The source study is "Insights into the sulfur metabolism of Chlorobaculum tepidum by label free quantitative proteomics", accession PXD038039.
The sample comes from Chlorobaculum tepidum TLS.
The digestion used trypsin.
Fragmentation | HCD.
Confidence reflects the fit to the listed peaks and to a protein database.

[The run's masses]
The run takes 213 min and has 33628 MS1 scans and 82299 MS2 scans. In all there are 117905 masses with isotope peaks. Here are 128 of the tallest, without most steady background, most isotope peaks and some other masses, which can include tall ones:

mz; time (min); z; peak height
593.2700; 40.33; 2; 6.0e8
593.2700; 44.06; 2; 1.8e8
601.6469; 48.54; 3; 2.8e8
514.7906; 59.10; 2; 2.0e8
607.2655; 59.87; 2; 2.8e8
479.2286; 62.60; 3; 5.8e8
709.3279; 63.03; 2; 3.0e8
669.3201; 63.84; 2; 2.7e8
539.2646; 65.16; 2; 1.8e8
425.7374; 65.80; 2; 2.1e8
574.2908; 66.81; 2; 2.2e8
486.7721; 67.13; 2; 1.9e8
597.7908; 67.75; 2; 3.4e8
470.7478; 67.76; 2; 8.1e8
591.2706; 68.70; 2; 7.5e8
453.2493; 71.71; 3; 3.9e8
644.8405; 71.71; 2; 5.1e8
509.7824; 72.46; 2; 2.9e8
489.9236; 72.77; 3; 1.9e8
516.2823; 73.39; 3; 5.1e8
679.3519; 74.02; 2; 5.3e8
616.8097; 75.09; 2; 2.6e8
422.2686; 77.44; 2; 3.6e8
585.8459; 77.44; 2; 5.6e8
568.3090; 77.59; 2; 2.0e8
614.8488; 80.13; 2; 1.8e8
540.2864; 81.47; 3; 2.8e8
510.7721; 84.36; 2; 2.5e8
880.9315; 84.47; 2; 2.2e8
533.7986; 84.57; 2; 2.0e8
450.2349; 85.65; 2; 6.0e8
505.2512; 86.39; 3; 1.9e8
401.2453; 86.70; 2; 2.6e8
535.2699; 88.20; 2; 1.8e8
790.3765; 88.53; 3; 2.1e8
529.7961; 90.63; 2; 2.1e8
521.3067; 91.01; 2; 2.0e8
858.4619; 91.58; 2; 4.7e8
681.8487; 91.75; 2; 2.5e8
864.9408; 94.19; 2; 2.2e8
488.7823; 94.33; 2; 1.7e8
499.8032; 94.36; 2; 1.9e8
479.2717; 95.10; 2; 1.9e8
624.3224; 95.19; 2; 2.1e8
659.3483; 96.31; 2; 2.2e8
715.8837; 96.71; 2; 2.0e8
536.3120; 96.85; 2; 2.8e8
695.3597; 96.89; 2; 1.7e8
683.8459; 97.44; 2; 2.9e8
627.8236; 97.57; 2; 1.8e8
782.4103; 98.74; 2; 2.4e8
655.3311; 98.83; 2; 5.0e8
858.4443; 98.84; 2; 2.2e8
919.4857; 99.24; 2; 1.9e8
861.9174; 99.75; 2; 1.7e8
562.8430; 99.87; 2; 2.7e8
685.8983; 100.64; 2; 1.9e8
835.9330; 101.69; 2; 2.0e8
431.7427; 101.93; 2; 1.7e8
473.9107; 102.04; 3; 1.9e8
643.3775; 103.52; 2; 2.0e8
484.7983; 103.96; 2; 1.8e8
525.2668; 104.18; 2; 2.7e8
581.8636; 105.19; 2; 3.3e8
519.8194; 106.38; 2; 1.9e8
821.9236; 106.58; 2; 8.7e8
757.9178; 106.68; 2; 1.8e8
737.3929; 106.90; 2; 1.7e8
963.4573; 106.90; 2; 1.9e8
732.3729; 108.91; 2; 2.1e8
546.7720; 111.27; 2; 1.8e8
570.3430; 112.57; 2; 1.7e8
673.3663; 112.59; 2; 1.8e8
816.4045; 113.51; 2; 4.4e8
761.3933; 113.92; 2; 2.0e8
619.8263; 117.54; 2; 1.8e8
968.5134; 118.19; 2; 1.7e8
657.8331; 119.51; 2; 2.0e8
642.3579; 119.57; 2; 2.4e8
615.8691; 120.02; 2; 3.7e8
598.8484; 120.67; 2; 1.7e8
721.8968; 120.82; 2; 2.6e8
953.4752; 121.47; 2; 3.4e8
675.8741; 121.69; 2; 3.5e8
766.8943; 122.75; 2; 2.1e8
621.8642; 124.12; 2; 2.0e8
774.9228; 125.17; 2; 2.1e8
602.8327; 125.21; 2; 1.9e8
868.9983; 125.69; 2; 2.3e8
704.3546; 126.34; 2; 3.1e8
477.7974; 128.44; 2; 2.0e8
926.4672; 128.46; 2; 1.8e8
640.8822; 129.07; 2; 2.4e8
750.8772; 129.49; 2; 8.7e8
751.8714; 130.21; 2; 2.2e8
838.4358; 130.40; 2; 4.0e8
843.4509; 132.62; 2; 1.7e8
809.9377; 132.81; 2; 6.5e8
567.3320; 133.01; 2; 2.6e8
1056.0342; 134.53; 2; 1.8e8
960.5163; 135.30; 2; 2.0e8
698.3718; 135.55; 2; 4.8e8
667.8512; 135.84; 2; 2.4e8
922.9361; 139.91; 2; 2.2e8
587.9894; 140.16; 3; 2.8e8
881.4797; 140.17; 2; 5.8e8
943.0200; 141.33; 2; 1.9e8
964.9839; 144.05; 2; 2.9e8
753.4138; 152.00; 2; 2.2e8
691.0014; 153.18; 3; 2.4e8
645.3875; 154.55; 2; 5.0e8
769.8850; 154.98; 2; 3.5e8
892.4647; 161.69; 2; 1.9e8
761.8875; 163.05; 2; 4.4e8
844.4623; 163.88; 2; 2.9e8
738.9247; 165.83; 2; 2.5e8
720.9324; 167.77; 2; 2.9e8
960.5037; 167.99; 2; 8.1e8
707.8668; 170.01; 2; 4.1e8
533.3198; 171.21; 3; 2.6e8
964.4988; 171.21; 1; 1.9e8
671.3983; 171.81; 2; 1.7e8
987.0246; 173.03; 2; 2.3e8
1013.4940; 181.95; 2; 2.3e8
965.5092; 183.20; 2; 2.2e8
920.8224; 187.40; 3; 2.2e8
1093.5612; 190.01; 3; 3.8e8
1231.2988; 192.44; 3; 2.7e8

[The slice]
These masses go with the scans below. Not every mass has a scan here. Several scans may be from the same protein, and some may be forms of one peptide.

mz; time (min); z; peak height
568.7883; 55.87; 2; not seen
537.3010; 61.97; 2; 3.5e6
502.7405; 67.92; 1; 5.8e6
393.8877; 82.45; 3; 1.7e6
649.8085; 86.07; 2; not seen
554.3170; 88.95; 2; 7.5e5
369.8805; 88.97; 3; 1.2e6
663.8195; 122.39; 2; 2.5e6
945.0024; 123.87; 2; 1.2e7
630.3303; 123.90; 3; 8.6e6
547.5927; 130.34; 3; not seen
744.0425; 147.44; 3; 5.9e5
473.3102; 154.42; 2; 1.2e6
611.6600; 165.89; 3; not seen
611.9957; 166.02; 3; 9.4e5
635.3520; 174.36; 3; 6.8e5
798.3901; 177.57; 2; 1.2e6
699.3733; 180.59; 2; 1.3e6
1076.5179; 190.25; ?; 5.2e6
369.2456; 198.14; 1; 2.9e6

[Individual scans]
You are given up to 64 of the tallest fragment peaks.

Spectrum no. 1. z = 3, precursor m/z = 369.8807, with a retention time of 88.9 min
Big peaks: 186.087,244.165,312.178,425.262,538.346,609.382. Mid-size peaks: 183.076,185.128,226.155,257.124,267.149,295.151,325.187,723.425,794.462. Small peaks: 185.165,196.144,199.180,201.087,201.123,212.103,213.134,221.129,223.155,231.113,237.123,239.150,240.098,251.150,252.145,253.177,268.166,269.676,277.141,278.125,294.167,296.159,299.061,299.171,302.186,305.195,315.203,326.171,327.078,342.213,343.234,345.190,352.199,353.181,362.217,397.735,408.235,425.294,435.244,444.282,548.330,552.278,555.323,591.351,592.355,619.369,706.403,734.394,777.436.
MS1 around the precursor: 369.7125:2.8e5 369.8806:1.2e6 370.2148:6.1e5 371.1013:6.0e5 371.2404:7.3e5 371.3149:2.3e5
Suggested sequence: EALANALIHR
Match confidence: very strong
From: Schlafen AlbA-2 domain-containing protein (CT0676, Q8KEL2)
Peak annotations: 425.262 = y3+, 312.178 = y2+, 186.087 = int(AN), 538.346 = y4+, 609.382 = y5+, 723.425 = y6+, 257.124 = int(ANA), 295.151 = y2-NH3+, 185.128 = int(AL), 794.462 = y7+, 183.076 = b2-H2O+, 299.171 = int(LAN), 251.150 = int(IH), 296.159 = b3-H2O+, 201.087 = b2+, 305.195 = y5++, 408.235 = y3-NH3+, 592.355 = y5-NH3+, 213.134 = y3++, 362.217 = y6++, 552.278 = b6-H2O+, 269.676 = y4++, 294.167 = y2-H2O+, 706.403 = y6-NH3+, 397.735 = y7++, 777.436 = y7-NH3+, 223.155 = int(IH-CO)

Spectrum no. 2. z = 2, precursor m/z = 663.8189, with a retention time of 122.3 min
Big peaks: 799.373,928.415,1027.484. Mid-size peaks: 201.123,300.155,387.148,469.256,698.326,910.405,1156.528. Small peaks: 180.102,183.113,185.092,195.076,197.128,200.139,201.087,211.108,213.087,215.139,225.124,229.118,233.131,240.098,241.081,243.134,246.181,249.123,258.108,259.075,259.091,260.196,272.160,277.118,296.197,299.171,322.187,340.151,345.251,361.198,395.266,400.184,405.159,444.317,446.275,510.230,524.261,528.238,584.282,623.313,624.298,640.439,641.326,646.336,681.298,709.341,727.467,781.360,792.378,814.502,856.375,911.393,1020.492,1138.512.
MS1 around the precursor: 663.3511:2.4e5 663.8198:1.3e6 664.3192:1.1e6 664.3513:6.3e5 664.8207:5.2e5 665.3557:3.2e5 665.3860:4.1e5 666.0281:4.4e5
Suggested sequence: GLEVETNDFFR
Match confidence: very strong
From: Schlafen AlbA-2 domain-containing protein (CT0676, Q8KEL2)
Peak annotations: 928.415 = y7+, 1027.484 = y8+, 799.373 = y6+, 300.155 = b3+, 1156.528 = y9+, 469.256 = y3+, 698.326 = y5+, 910.405 = y7-H2O+, 201.123 = int(EV-CO), 1138.512 = y9-H2O+, 215.139 = int(LE-CO), 322.187 = y2+, 229.118 = int(EV), 243.134 = int(LE), 584.282 = y4+, 911.393 = y7-NH3+, 225.124 = int(LE-H2O), 272.160 = a3+, 681.298 = y5-NH3+, 211.108 = int(EV-H2O), 781.360 = y6-H2O+

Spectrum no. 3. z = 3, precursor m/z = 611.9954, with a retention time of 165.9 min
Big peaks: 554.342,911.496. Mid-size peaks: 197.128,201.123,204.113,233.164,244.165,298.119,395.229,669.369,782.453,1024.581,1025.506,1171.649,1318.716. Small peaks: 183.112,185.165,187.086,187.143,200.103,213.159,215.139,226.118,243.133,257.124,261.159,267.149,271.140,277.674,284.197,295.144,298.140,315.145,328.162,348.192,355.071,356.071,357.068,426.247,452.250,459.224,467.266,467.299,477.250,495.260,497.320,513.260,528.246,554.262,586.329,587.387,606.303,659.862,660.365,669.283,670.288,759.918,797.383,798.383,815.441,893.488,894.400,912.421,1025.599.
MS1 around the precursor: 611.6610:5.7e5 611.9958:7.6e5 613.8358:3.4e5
Suggested sequence: WQSIFFIELDGPRPK selected as M+1
Match confidence: very strong
From: Secondary thiamine-phosphate synthase enzyme (CT0339, Q8KFI7)
Peak annotations: 554.342 = y5+, 911.496 = y8+, 244.165 = y2+, 669.369 = y6+, 1024.581 = y9+, 782.453 = y7+, 1318.716 = y11+, 1171.649 = y10+, 298.119 = b2-NH3+, 201.123 = int(SI), 233.164 = int(IF-CO), 348.192 = int(SIF), 815.441 = y14-NH3++, 315.145 = b2+, 660.365 = y11++ 13C, 267.149 = int(FF-CO), 659.862 = y11++, 215.139 = int(IE-CO), 759.918 = y13++, 277.674 = y5++, 295.144 = int(FF), 497.320 = y4+, 261.159 = int(IF), 495.260 = int(SIFF), 243.133 = int(IE), 893.488 = y8-H2O+, 586.329 = y10++, 183.112 = int(SI-H2O)

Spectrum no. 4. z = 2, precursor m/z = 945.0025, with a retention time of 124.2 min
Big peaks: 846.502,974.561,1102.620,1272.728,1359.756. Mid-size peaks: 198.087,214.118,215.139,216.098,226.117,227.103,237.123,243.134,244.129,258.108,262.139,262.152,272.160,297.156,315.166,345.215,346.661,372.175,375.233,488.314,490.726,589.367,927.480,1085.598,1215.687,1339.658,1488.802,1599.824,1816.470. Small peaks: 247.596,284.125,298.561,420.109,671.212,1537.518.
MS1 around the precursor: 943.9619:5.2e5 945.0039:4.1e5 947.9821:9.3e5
Suggested sequence: SALEESGLQQGTVTLLSR
Match confidence: very strong
From: Secondary thiamine-phosphate synthase enzyme (CT0339, Q8KFI7)
Peak annotations: 1102.620 = y10+, 846.502 = y8+, 1359.756 = y13+, 974.561 = y9+, 1272.728 = y12+, 589.367 = y5+, 1488.802 = y14+, 243.134 = int(LE), 215.139 = int(TL), 1085.598 = y10-NH3+, 262.152 = y2+, 1599.824 = y15-H2O+, 488.314 = y4+, 272.160 = b3+, 375.233 = y3+, 372.175 = int(LEE)

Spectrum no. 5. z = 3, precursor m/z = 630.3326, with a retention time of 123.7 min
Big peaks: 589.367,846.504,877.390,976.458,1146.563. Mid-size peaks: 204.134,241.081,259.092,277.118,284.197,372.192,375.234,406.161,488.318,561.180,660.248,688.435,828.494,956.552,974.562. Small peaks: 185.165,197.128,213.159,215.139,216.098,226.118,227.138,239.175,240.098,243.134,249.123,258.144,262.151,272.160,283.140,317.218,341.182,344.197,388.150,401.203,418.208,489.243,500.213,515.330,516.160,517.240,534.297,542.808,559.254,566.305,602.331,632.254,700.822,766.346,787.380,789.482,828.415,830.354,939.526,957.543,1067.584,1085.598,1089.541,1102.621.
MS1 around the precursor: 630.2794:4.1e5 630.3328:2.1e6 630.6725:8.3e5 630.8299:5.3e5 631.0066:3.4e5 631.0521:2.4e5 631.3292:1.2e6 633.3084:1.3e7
Same neutral mass as scan 4, at another charge. Shared peaks include that scan's b3+, y2+, y3+, y4+, y5+, y8+, y9+ and y10+.
Suggested sequence: SALEESGLQQGTVTLLSR
Match confidence: strong
From: Secondary thiamine-phosphate synthase enzyme (CT0339, Q8KFI7)
Peak annotations: 846.504 = y8+, 589.367 = y5+, 974.562 = y9+, 688.435 = y6+, 828.494 = y8-H2O+, 956.552 = y9-H2O+, 375.234 = y3+, 488.318 = y4+, 957.543 = y9-NH3+, 789.482 = y7+, 1102.621 = y10+, 262.151 = y2+, 272.160 = b3+, 1085.598 = y10-NH3+, 542.808 = y10-H2O++, 401.203 = b4+, 787.380 = b8+, 258.144 = int(SGL)

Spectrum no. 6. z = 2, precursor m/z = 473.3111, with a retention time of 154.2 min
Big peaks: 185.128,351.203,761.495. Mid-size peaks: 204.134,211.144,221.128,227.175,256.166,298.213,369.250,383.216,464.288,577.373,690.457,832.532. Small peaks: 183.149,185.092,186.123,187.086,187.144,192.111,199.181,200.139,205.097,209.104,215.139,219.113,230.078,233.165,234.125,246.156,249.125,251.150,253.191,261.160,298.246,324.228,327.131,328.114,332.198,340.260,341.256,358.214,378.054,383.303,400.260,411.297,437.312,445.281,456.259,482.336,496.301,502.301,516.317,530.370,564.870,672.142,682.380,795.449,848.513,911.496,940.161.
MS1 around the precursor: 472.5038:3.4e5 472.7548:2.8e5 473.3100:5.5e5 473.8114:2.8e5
Suggested sequence: LAALLLFGK
Match confidence: very strong
From: Schlafen AlbA-2 domain-containing protein (CT0676, Q8KEL2)
Peak annotations: 185.128 = b2+, 351.203 = y3+, 761.495 = y7+, 256.166 = b3+, 577.373 = y5+, 204.134 = y2+, 298.213 = int(ALL), 832.532 = y8+, 464.288 = y4+, 690.457 = y6+, 227.175 = int(LL), 369.250 = b4+, 411.297 = int(ALLL), 199.181 = int(LL-CO), 261.160 = int(LF), 233.165 = int(LF-CO), 341.256 = a4+, 205.097 = int(FG), 482.336 = b5+, 186.123 = y2-H2O+, 340.260 = int(LLL)

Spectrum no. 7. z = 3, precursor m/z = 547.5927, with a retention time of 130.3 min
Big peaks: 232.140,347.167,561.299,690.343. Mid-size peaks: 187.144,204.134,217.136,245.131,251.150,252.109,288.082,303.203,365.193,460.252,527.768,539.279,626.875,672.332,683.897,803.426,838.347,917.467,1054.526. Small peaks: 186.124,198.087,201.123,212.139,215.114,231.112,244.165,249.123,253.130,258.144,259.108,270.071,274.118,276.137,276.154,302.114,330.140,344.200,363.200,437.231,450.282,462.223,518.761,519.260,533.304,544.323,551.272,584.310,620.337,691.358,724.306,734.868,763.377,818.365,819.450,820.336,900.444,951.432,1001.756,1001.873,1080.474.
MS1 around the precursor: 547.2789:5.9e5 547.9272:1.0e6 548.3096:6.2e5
Suggested sequence: DGDWLHNIETIDGR
Match confidence: very strong
From: Secondary thiamine-phosphate synthase enzyme (CT0339, Q8KFI7)
Peak annotations: 232.140 = y2+, 561.299 = y5+, 690.343 = y6+, 347.167 = y3+, 917.467 = y8+, 838.347 = b7+, 527.768 = y9++, 460.252 = y4+, 672.332 = y6-H2O+, 252.109 = int(HN), 251.150 = int(LH), 803.426 = y7+, 1054.526 = y9+, 365.193 = int(LHN), 288.082 = b3+, 951.432 = b8+, 724.306 = b6+, 1080.474 = b9+, 330.140 = y3-NH3+, 437.231 = int(WLH), 584.310 = y10++, 900.444 = y8-NH3+, 734.868 = y12++, 302.114 = int(DW), 519.260 = y9-H2O++ 13C, 820.336 = b7-H2O+, 551.272 = int(WLHN), 274.118 = int(DW-CO), 763.377 = y13++, 518.761 = y9-H2O++, 215.114 = y2-NH3+, 270.071 = b3-H2O+

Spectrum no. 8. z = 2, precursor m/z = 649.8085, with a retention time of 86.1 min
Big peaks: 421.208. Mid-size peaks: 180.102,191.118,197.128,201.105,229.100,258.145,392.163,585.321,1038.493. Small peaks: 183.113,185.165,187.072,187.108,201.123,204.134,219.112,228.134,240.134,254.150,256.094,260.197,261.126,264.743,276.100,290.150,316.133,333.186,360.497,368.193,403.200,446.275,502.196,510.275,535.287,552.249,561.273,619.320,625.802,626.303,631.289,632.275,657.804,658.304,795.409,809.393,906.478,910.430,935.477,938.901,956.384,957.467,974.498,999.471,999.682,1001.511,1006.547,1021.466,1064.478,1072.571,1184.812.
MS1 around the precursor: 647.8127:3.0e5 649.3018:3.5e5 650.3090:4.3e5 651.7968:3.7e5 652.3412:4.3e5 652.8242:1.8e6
Suggested sequence: LM[Oxidation]QDM[Oxidation]TTWLK
Match confidence: strong
From: Secondary thiamine-phosphate synthase enzyme (CT0339, Q8KFI7)
Peak annotations: 197.128 = b2-CH4SO+, 1038.493 = y8+, 974.498 = y8-CH4SO+, 910.430 = y7+, 260.197 = y2+, 261.126 = b2+, 446.275 = y3+, 795.409 = y6+, 1021.466 = y8-NH3+

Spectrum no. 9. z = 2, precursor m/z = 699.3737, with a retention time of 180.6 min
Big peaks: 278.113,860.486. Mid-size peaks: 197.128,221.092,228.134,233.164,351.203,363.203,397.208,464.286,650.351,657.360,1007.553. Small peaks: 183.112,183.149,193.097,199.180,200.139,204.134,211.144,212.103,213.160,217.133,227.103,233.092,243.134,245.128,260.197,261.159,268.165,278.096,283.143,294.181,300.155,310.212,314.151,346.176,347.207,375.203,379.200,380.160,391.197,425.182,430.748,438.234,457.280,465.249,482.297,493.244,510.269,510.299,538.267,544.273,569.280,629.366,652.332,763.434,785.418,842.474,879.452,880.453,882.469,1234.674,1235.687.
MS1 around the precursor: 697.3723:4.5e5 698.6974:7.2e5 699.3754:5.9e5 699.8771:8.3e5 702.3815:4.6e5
Suggested sequence: YGGLFPLGELFGK
Match confidence: very strong
From: Competence protein (comF, Q8KAZ2)
Peak annotations: 860.486 = y8+, 278.113 = b3+, 363.203 = a4+, 1007.553 = y9+, 221.092 = b2+, 351.203 = y3+, 650.351 = y6+, 228.134 = int(GGL), 397.208 = int(PLGE), 464.286 = y4+, 657.360 = int(PLGELF), 233.164 = int(LF-CO), 183.149 = int(PL-CO), 204.134 = y2+, 261.159 = int(LF), 763.434 = y7+, 211.144 = int(PL), 391.197 = b4+, 430.748 = y8++, 375.203 = int(GGLF), 300.155 = int(LGE), 510.269 = a5+, 193.097 = a2+, 1235.687 = y12+ 13C, 268.165 = int(PLG), 1234.674 = y12+, 243.134 = int(EL), 842.474 = y8-H2O+, 245.128 = int(FP), 538.267 = b5+, 217.133 = int(FP-CO)

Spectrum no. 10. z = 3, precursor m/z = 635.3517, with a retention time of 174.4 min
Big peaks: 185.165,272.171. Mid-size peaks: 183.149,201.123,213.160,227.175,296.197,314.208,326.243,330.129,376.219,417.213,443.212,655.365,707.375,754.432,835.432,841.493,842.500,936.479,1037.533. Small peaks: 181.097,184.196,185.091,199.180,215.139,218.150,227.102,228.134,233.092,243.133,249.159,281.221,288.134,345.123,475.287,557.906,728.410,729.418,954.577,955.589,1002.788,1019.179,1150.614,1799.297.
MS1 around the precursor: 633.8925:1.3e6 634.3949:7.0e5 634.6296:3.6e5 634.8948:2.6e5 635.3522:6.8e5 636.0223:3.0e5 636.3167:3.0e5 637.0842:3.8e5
Suggested sequence: VLLVDDVLTTGATMVSAAK
Match confidence: very strong
From: Competence protein (comF, Q8KAZ2)
Peak annotations: 185.165 = a2+, 213.160 = b2+, 835.432 = y9+, 296.197 = int(VLT-H2O), 201.123 = y2-NH3+, 936.479 = y10+, 1037.533 = y11+, 707.375 = y7+, 330.129 = int(VDD), 655.365 = b6+, 376.219 = y4+, 443.212 = int(LVDD), 754.432 = b7+, 227.175 = int(LL), 314.208 = int(VLT), 326.243 = b3+, 1150.614 = y12+, 475.287 = y5+, 199.180 = int(LL-CO), 215.139 = int(LT), 218.150 = y2+

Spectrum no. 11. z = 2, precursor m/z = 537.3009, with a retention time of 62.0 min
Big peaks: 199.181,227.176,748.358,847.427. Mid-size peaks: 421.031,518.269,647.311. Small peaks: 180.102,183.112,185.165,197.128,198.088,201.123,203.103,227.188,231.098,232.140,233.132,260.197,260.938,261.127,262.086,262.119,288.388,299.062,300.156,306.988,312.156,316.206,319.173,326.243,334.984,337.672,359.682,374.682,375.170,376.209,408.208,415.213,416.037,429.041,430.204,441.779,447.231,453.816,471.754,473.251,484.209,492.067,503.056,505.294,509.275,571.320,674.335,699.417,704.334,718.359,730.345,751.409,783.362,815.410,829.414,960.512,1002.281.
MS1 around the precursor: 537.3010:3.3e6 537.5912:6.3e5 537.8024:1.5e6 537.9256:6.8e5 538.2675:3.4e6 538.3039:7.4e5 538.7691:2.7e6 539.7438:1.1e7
Suggested sequence: LLVTEAQSGR
Match confidence: very strong
From: Schlafen AlbA-2 domain-containing protein (CT0676, Q8KEL2)
Peak annotations: 847.427 = y8+, 748.358 = y7+, 199.181 = a2+, 227.176 = b2+, 647.311 = y6+, 518.269 = y5+, 960.512 = y9+, 201.123 = int(VT), 447.231 = y4+, 319.173 = y3+, 231.098 = int(TE), 326.243 = b3+, 829.414 = y8-H2O+, 415.213 = y8-H2O++, 471.754 = y9-H2O++, 183.112 = int(VT-H2O), 730.345 = y7-H2O+, 203.103 = int(TE-CO), 232.140 = y2+, 374.682 = y7++, 430.204 = y4-NH3+

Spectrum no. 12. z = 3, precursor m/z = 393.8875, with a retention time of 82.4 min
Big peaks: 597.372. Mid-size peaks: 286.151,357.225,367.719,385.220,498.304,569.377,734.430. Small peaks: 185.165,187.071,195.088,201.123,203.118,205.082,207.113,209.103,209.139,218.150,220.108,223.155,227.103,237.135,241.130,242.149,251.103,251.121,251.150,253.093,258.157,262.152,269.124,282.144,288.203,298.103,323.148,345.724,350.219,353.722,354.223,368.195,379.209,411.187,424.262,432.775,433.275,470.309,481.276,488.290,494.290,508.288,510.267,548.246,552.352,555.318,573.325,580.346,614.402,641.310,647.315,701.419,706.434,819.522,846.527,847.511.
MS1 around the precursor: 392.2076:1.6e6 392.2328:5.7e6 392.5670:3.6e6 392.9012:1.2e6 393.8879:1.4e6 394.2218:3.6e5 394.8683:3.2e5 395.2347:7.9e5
Suggested sequence: REVLVHIQGE
Match confidence: very strong
From: Secondary thiamine-phosphate synthase enzyme (CT0339, Q8KFI7)
Peak annotations: 597.372 = b5+, 367.719 = b6++, 569.377 = a5+, 734.430 = b6+, 385.220 = b3+, 498.304 = b4+, 286.151 = b2+, 357.225 = a3+, 237.135 = int(VH), 706.434 = a6+, 187.071 = y2-H2O+, 205.082 = y2+, 350.219 = int(LVH), 470.309 = a4+, 251.150 = int(HI), 223.155 = int(HI-CO), 424.262 = b7++, 819.522 = a7+, 847.511 = b7+, 488.290 = b8++, 269.124 = b2-NH3+, 368.195 = b3-NH3+, 508.288 = b9-NH3++, 379.209 = int(HIQ), 481.276 = b4-NH3+, 580.346 = b5-NH3+, 209.139 = int(VH-CO), 258.157 = a2+, 242.149 = int(IQ)

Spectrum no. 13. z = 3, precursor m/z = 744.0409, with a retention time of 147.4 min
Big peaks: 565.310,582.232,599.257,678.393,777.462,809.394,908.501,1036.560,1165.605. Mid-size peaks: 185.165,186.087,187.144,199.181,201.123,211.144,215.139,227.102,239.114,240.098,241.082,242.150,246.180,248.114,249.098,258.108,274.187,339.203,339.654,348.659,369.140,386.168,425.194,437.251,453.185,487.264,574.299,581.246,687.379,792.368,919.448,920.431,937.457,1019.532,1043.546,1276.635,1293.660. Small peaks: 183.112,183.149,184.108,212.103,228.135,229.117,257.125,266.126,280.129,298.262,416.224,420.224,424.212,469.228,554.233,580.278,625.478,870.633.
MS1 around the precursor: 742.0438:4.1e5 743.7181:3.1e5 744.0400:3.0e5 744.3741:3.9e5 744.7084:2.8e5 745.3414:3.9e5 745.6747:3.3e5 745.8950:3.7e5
Suggested sequence: QHGFEPLQQEQMVLQYVR
Match confidence: very strong
From: Schlafen AlbA-2 domain-containing protein (CT0676, Q8KEL2)
Peak annotations: 678.393 = y5+, 908.501 = y7+, 777.462 = y6+, 1036.560 = y8+, 582.232 = b5-NH3+, 599.257 = b5+, 809.394 = b7+, 1165.605 = y9+, 565.310 = y4+, 249.098 = b2-NH3+, 1293.660 = y10+, 437.251 = y3+, 240.098 = int(QE-H2O), 937.457 = b8+, 274.187 = y2+, 258.108 = int(QE), 581.246 = b5-H2O+, 227.102 = int(EP), 348.659 = b6++, 1019.532 = y8-NH3+, 339.203 = int(PLQ), 248.114 = b2-H2O+, 792.368 = b7-NH3+, 242.150 = int(LQ), 1276.635 = y10-NH3+, 919.448 = b8-H2O+, 920.431 = b8-NH3+, 453.185 = b4-NH3+, 574.299 = y9-H2O++, 339.654 = b6-H2O++, 386.168 = int(QQE), 211.144 = int(PL), 257.125 = int(QQ), 420.224 = y3-NH3+, 266.126 = b2+, 183.149 = int(PL-CO), 469.228 = b8++

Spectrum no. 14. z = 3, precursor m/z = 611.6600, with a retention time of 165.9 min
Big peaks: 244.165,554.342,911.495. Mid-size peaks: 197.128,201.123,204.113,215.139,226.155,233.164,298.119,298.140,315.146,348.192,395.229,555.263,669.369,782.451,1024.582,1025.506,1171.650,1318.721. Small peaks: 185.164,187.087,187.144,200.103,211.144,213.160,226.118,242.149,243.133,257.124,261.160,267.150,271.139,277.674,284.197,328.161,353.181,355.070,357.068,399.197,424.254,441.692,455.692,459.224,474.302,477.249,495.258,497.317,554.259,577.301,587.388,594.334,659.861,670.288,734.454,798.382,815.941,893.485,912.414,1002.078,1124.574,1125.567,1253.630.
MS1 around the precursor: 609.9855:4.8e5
Suggested sequence: WQSIFFIELDGPRPK
Match confidence: very strong
From: Secondary thiamine-phosphate synthase enzyme (CT0339, Q8KFI7)
Peak annotations: 554.342 = y5+, 244.165 = y2+, 911.495 = y8+, 669.369 = y6+, 1024.582 = y9+, 782.451 = y7+, 1171.650 = y10+, 298.119 = b2-NH3+, 226.155 = y2-H2O+, 233.164 = int(IF-CO), 348.192 = int(SIF), 201.123 = int(SI), 215.139 = int(IE-CO), 315.146 = b2+, 1318.721 = y11+, 659.861 = y11++, 495.258 = int(SIFF), 261.160 = int(IF), 497.317 = y4+, 277.674 = y5++, 893.485 = y8-H2O+, 243.133 = int(IE)

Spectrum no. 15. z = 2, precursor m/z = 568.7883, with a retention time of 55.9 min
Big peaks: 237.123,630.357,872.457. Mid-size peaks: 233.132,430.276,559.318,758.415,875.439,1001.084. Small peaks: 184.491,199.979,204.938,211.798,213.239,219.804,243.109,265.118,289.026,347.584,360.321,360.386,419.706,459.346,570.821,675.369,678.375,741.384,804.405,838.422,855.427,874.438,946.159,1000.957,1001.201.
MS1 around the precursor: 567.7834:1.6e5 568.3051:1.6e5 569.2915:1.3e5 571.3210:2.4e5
Suggested sequence: TYNQAEALAR
Match confidence: very strong
From: Competence protein (comF, Q8KAZ2)
Peak annotations: 237.123 = a2+, 872.457 = y8+, 630.357 = y6+, 758.415 = y7+, 430.276 = y4+, 559.318 = y5+, 855.427 = y8-NH3+, 243.109 = int(NQ), 265.118 = b2+, 741.384 = y7-NH3+

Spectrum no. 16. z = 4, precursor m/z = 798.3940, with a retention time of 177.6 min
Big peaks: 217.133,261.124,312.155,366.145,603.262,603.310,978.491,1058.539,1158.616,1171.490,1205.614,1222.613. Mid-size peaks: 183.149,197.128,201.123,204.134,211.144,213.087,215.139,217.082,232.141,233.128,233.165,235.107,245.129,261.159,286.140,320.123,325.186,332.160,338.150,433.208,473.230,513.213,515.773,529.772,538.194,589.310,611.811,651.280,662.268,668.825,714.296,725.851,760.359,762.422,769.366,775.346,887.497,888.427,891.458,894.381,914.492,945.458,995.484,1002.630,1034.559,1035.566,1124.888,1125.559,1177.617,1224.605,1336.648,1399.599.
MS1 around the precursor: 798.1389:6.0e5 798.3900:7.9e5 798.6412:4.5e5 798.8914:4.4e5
Suggested sequence: DNAHSHLLGLFMNSSETIPFSEGQLM[Oxidation]LGK selected as M+1
Match confidence: strong
From: Secondary thiamine-phosphate synthase enzyme (CT0339, Q8KFI7)
Peak annotations: 1222.613 = y11+, 1205.614 = b11+, 1158.616 = y11-CH4SO+, 1058.539 = b10+, 978.491 = y9+, 603.310 = b11++, 611.811 = y11++, 945.458 = b9+, 725.851 = b13++, 473.230 = b9++, 529.772 = b10++, 888.427 = b8+, 914.492 = y9-CH4SO+, 775.346 = b7+, 762.422 = y7+, 1336.648 = b12+, 769.366 = b14++, 1125.559 = y10+, 891.458 = y8+, 204.134 = y2+, 760.359 = b14-H2O++, 668.825 = b12++, 332.160 = int(PFS), 1177.617 = a11+, 662.268 = b6+

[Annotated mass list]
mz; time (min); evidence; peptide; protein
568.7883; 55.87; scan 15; TYNQAEALAR; comF
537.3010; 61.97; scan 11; LLVTEAQSGR; Schlafen AlbA-2 domain-containing protein (Q8KEL2)
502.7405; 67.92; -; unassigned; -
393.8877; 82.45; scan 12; REVLVHIQGE; Secondary thiamine-phosphate synthase enzyme (Q8KFI7)
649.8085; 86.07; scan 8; LM[Oxidation]QDM[Oxidation]TTWLK; Secondary thiamine-phosphate synthase enzyme (Q8KFI7)
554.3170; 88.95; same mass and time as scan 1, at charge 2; EALANALIHR; Schlafen AlbA-2 domain-containing protein (Q8KEL2)
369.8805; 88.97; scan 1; EALANALIHR; Schlafen AlbA-2 domain-containing protein (Q8KEL2)
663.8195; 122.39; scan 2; GLEVETNDFFR; Schlafen AlbA-2 domain-containing protein (Q8KEL2)
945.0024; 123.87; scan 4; SALEESGLQQGTVTLLSR; Secondary thiamine-phosphate synthase enzyme (Q8KFI7)
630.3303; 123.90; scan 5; SALEESGLQQGTVTLLSR; Secondary thiamine-phosphate synthase enzyme (Q8KFI7)
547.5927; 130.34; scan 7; DGDWLHNIETIDGR; Secondary thiamine-phosphate synthase enzyme (Q8KFI7)
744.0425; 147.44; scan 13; QHGFEPLQQEQMVLQYVR; Schlafen AlbA-2 domain-containing protein (Q8KEL2)
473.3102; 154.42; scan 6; LAALLLFGK; Schlafen AlbA-2 domain-containing protein (Q8KEL2)
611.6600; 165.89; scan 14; WQSIFFIELDGPRPK; Secondary thiamine-phosphate synthase enzyme (Q8KFI7)
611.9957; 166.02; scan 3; WQSIFFIELDGPRPK selected as M+1; Secondary thiamine-phosphate synthase enzyme (Q8KFI7)
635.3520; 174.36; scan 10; VLLVDDVLTTGATMVSAAK; comF
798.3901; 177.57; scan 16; DNAHSHLLGLFMNSSETIPFSEGQLM[Oxidation]LGK selected as M+1; Secondary thiamine-phosphate synthase enzyme (Q8KFI7)
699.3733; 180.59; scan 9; YGGLFPLGELFGK; comF
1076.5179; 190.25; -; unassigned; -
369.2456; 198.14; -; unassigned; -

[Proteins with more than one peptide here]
- Scans 1, 2, 6, 11 and 13: 5 peptides of Schlafen AlbA-2 domain-containing protein (CT0676, Q8KEL2). These scans cover residues 217-225, 245-255, 297-306, 410-419 and 497-514 of its 565 residues.
- Scans 3, 4, 5, 7, 8, 12, 14 and 16: 6 peptides of Secondary thiamine-phosphate synthase enzyme (CT0339, Q8KFI7). These scans cover residues 27-44, 59-68 and 74-141 of its 141 residues.
- Scans 9, 10 and 15: 3 peptides of Competence protein (comF, Q8KAZ2). These scans cover residues 82-94, 126-135 and 186-204 of its 225 residues.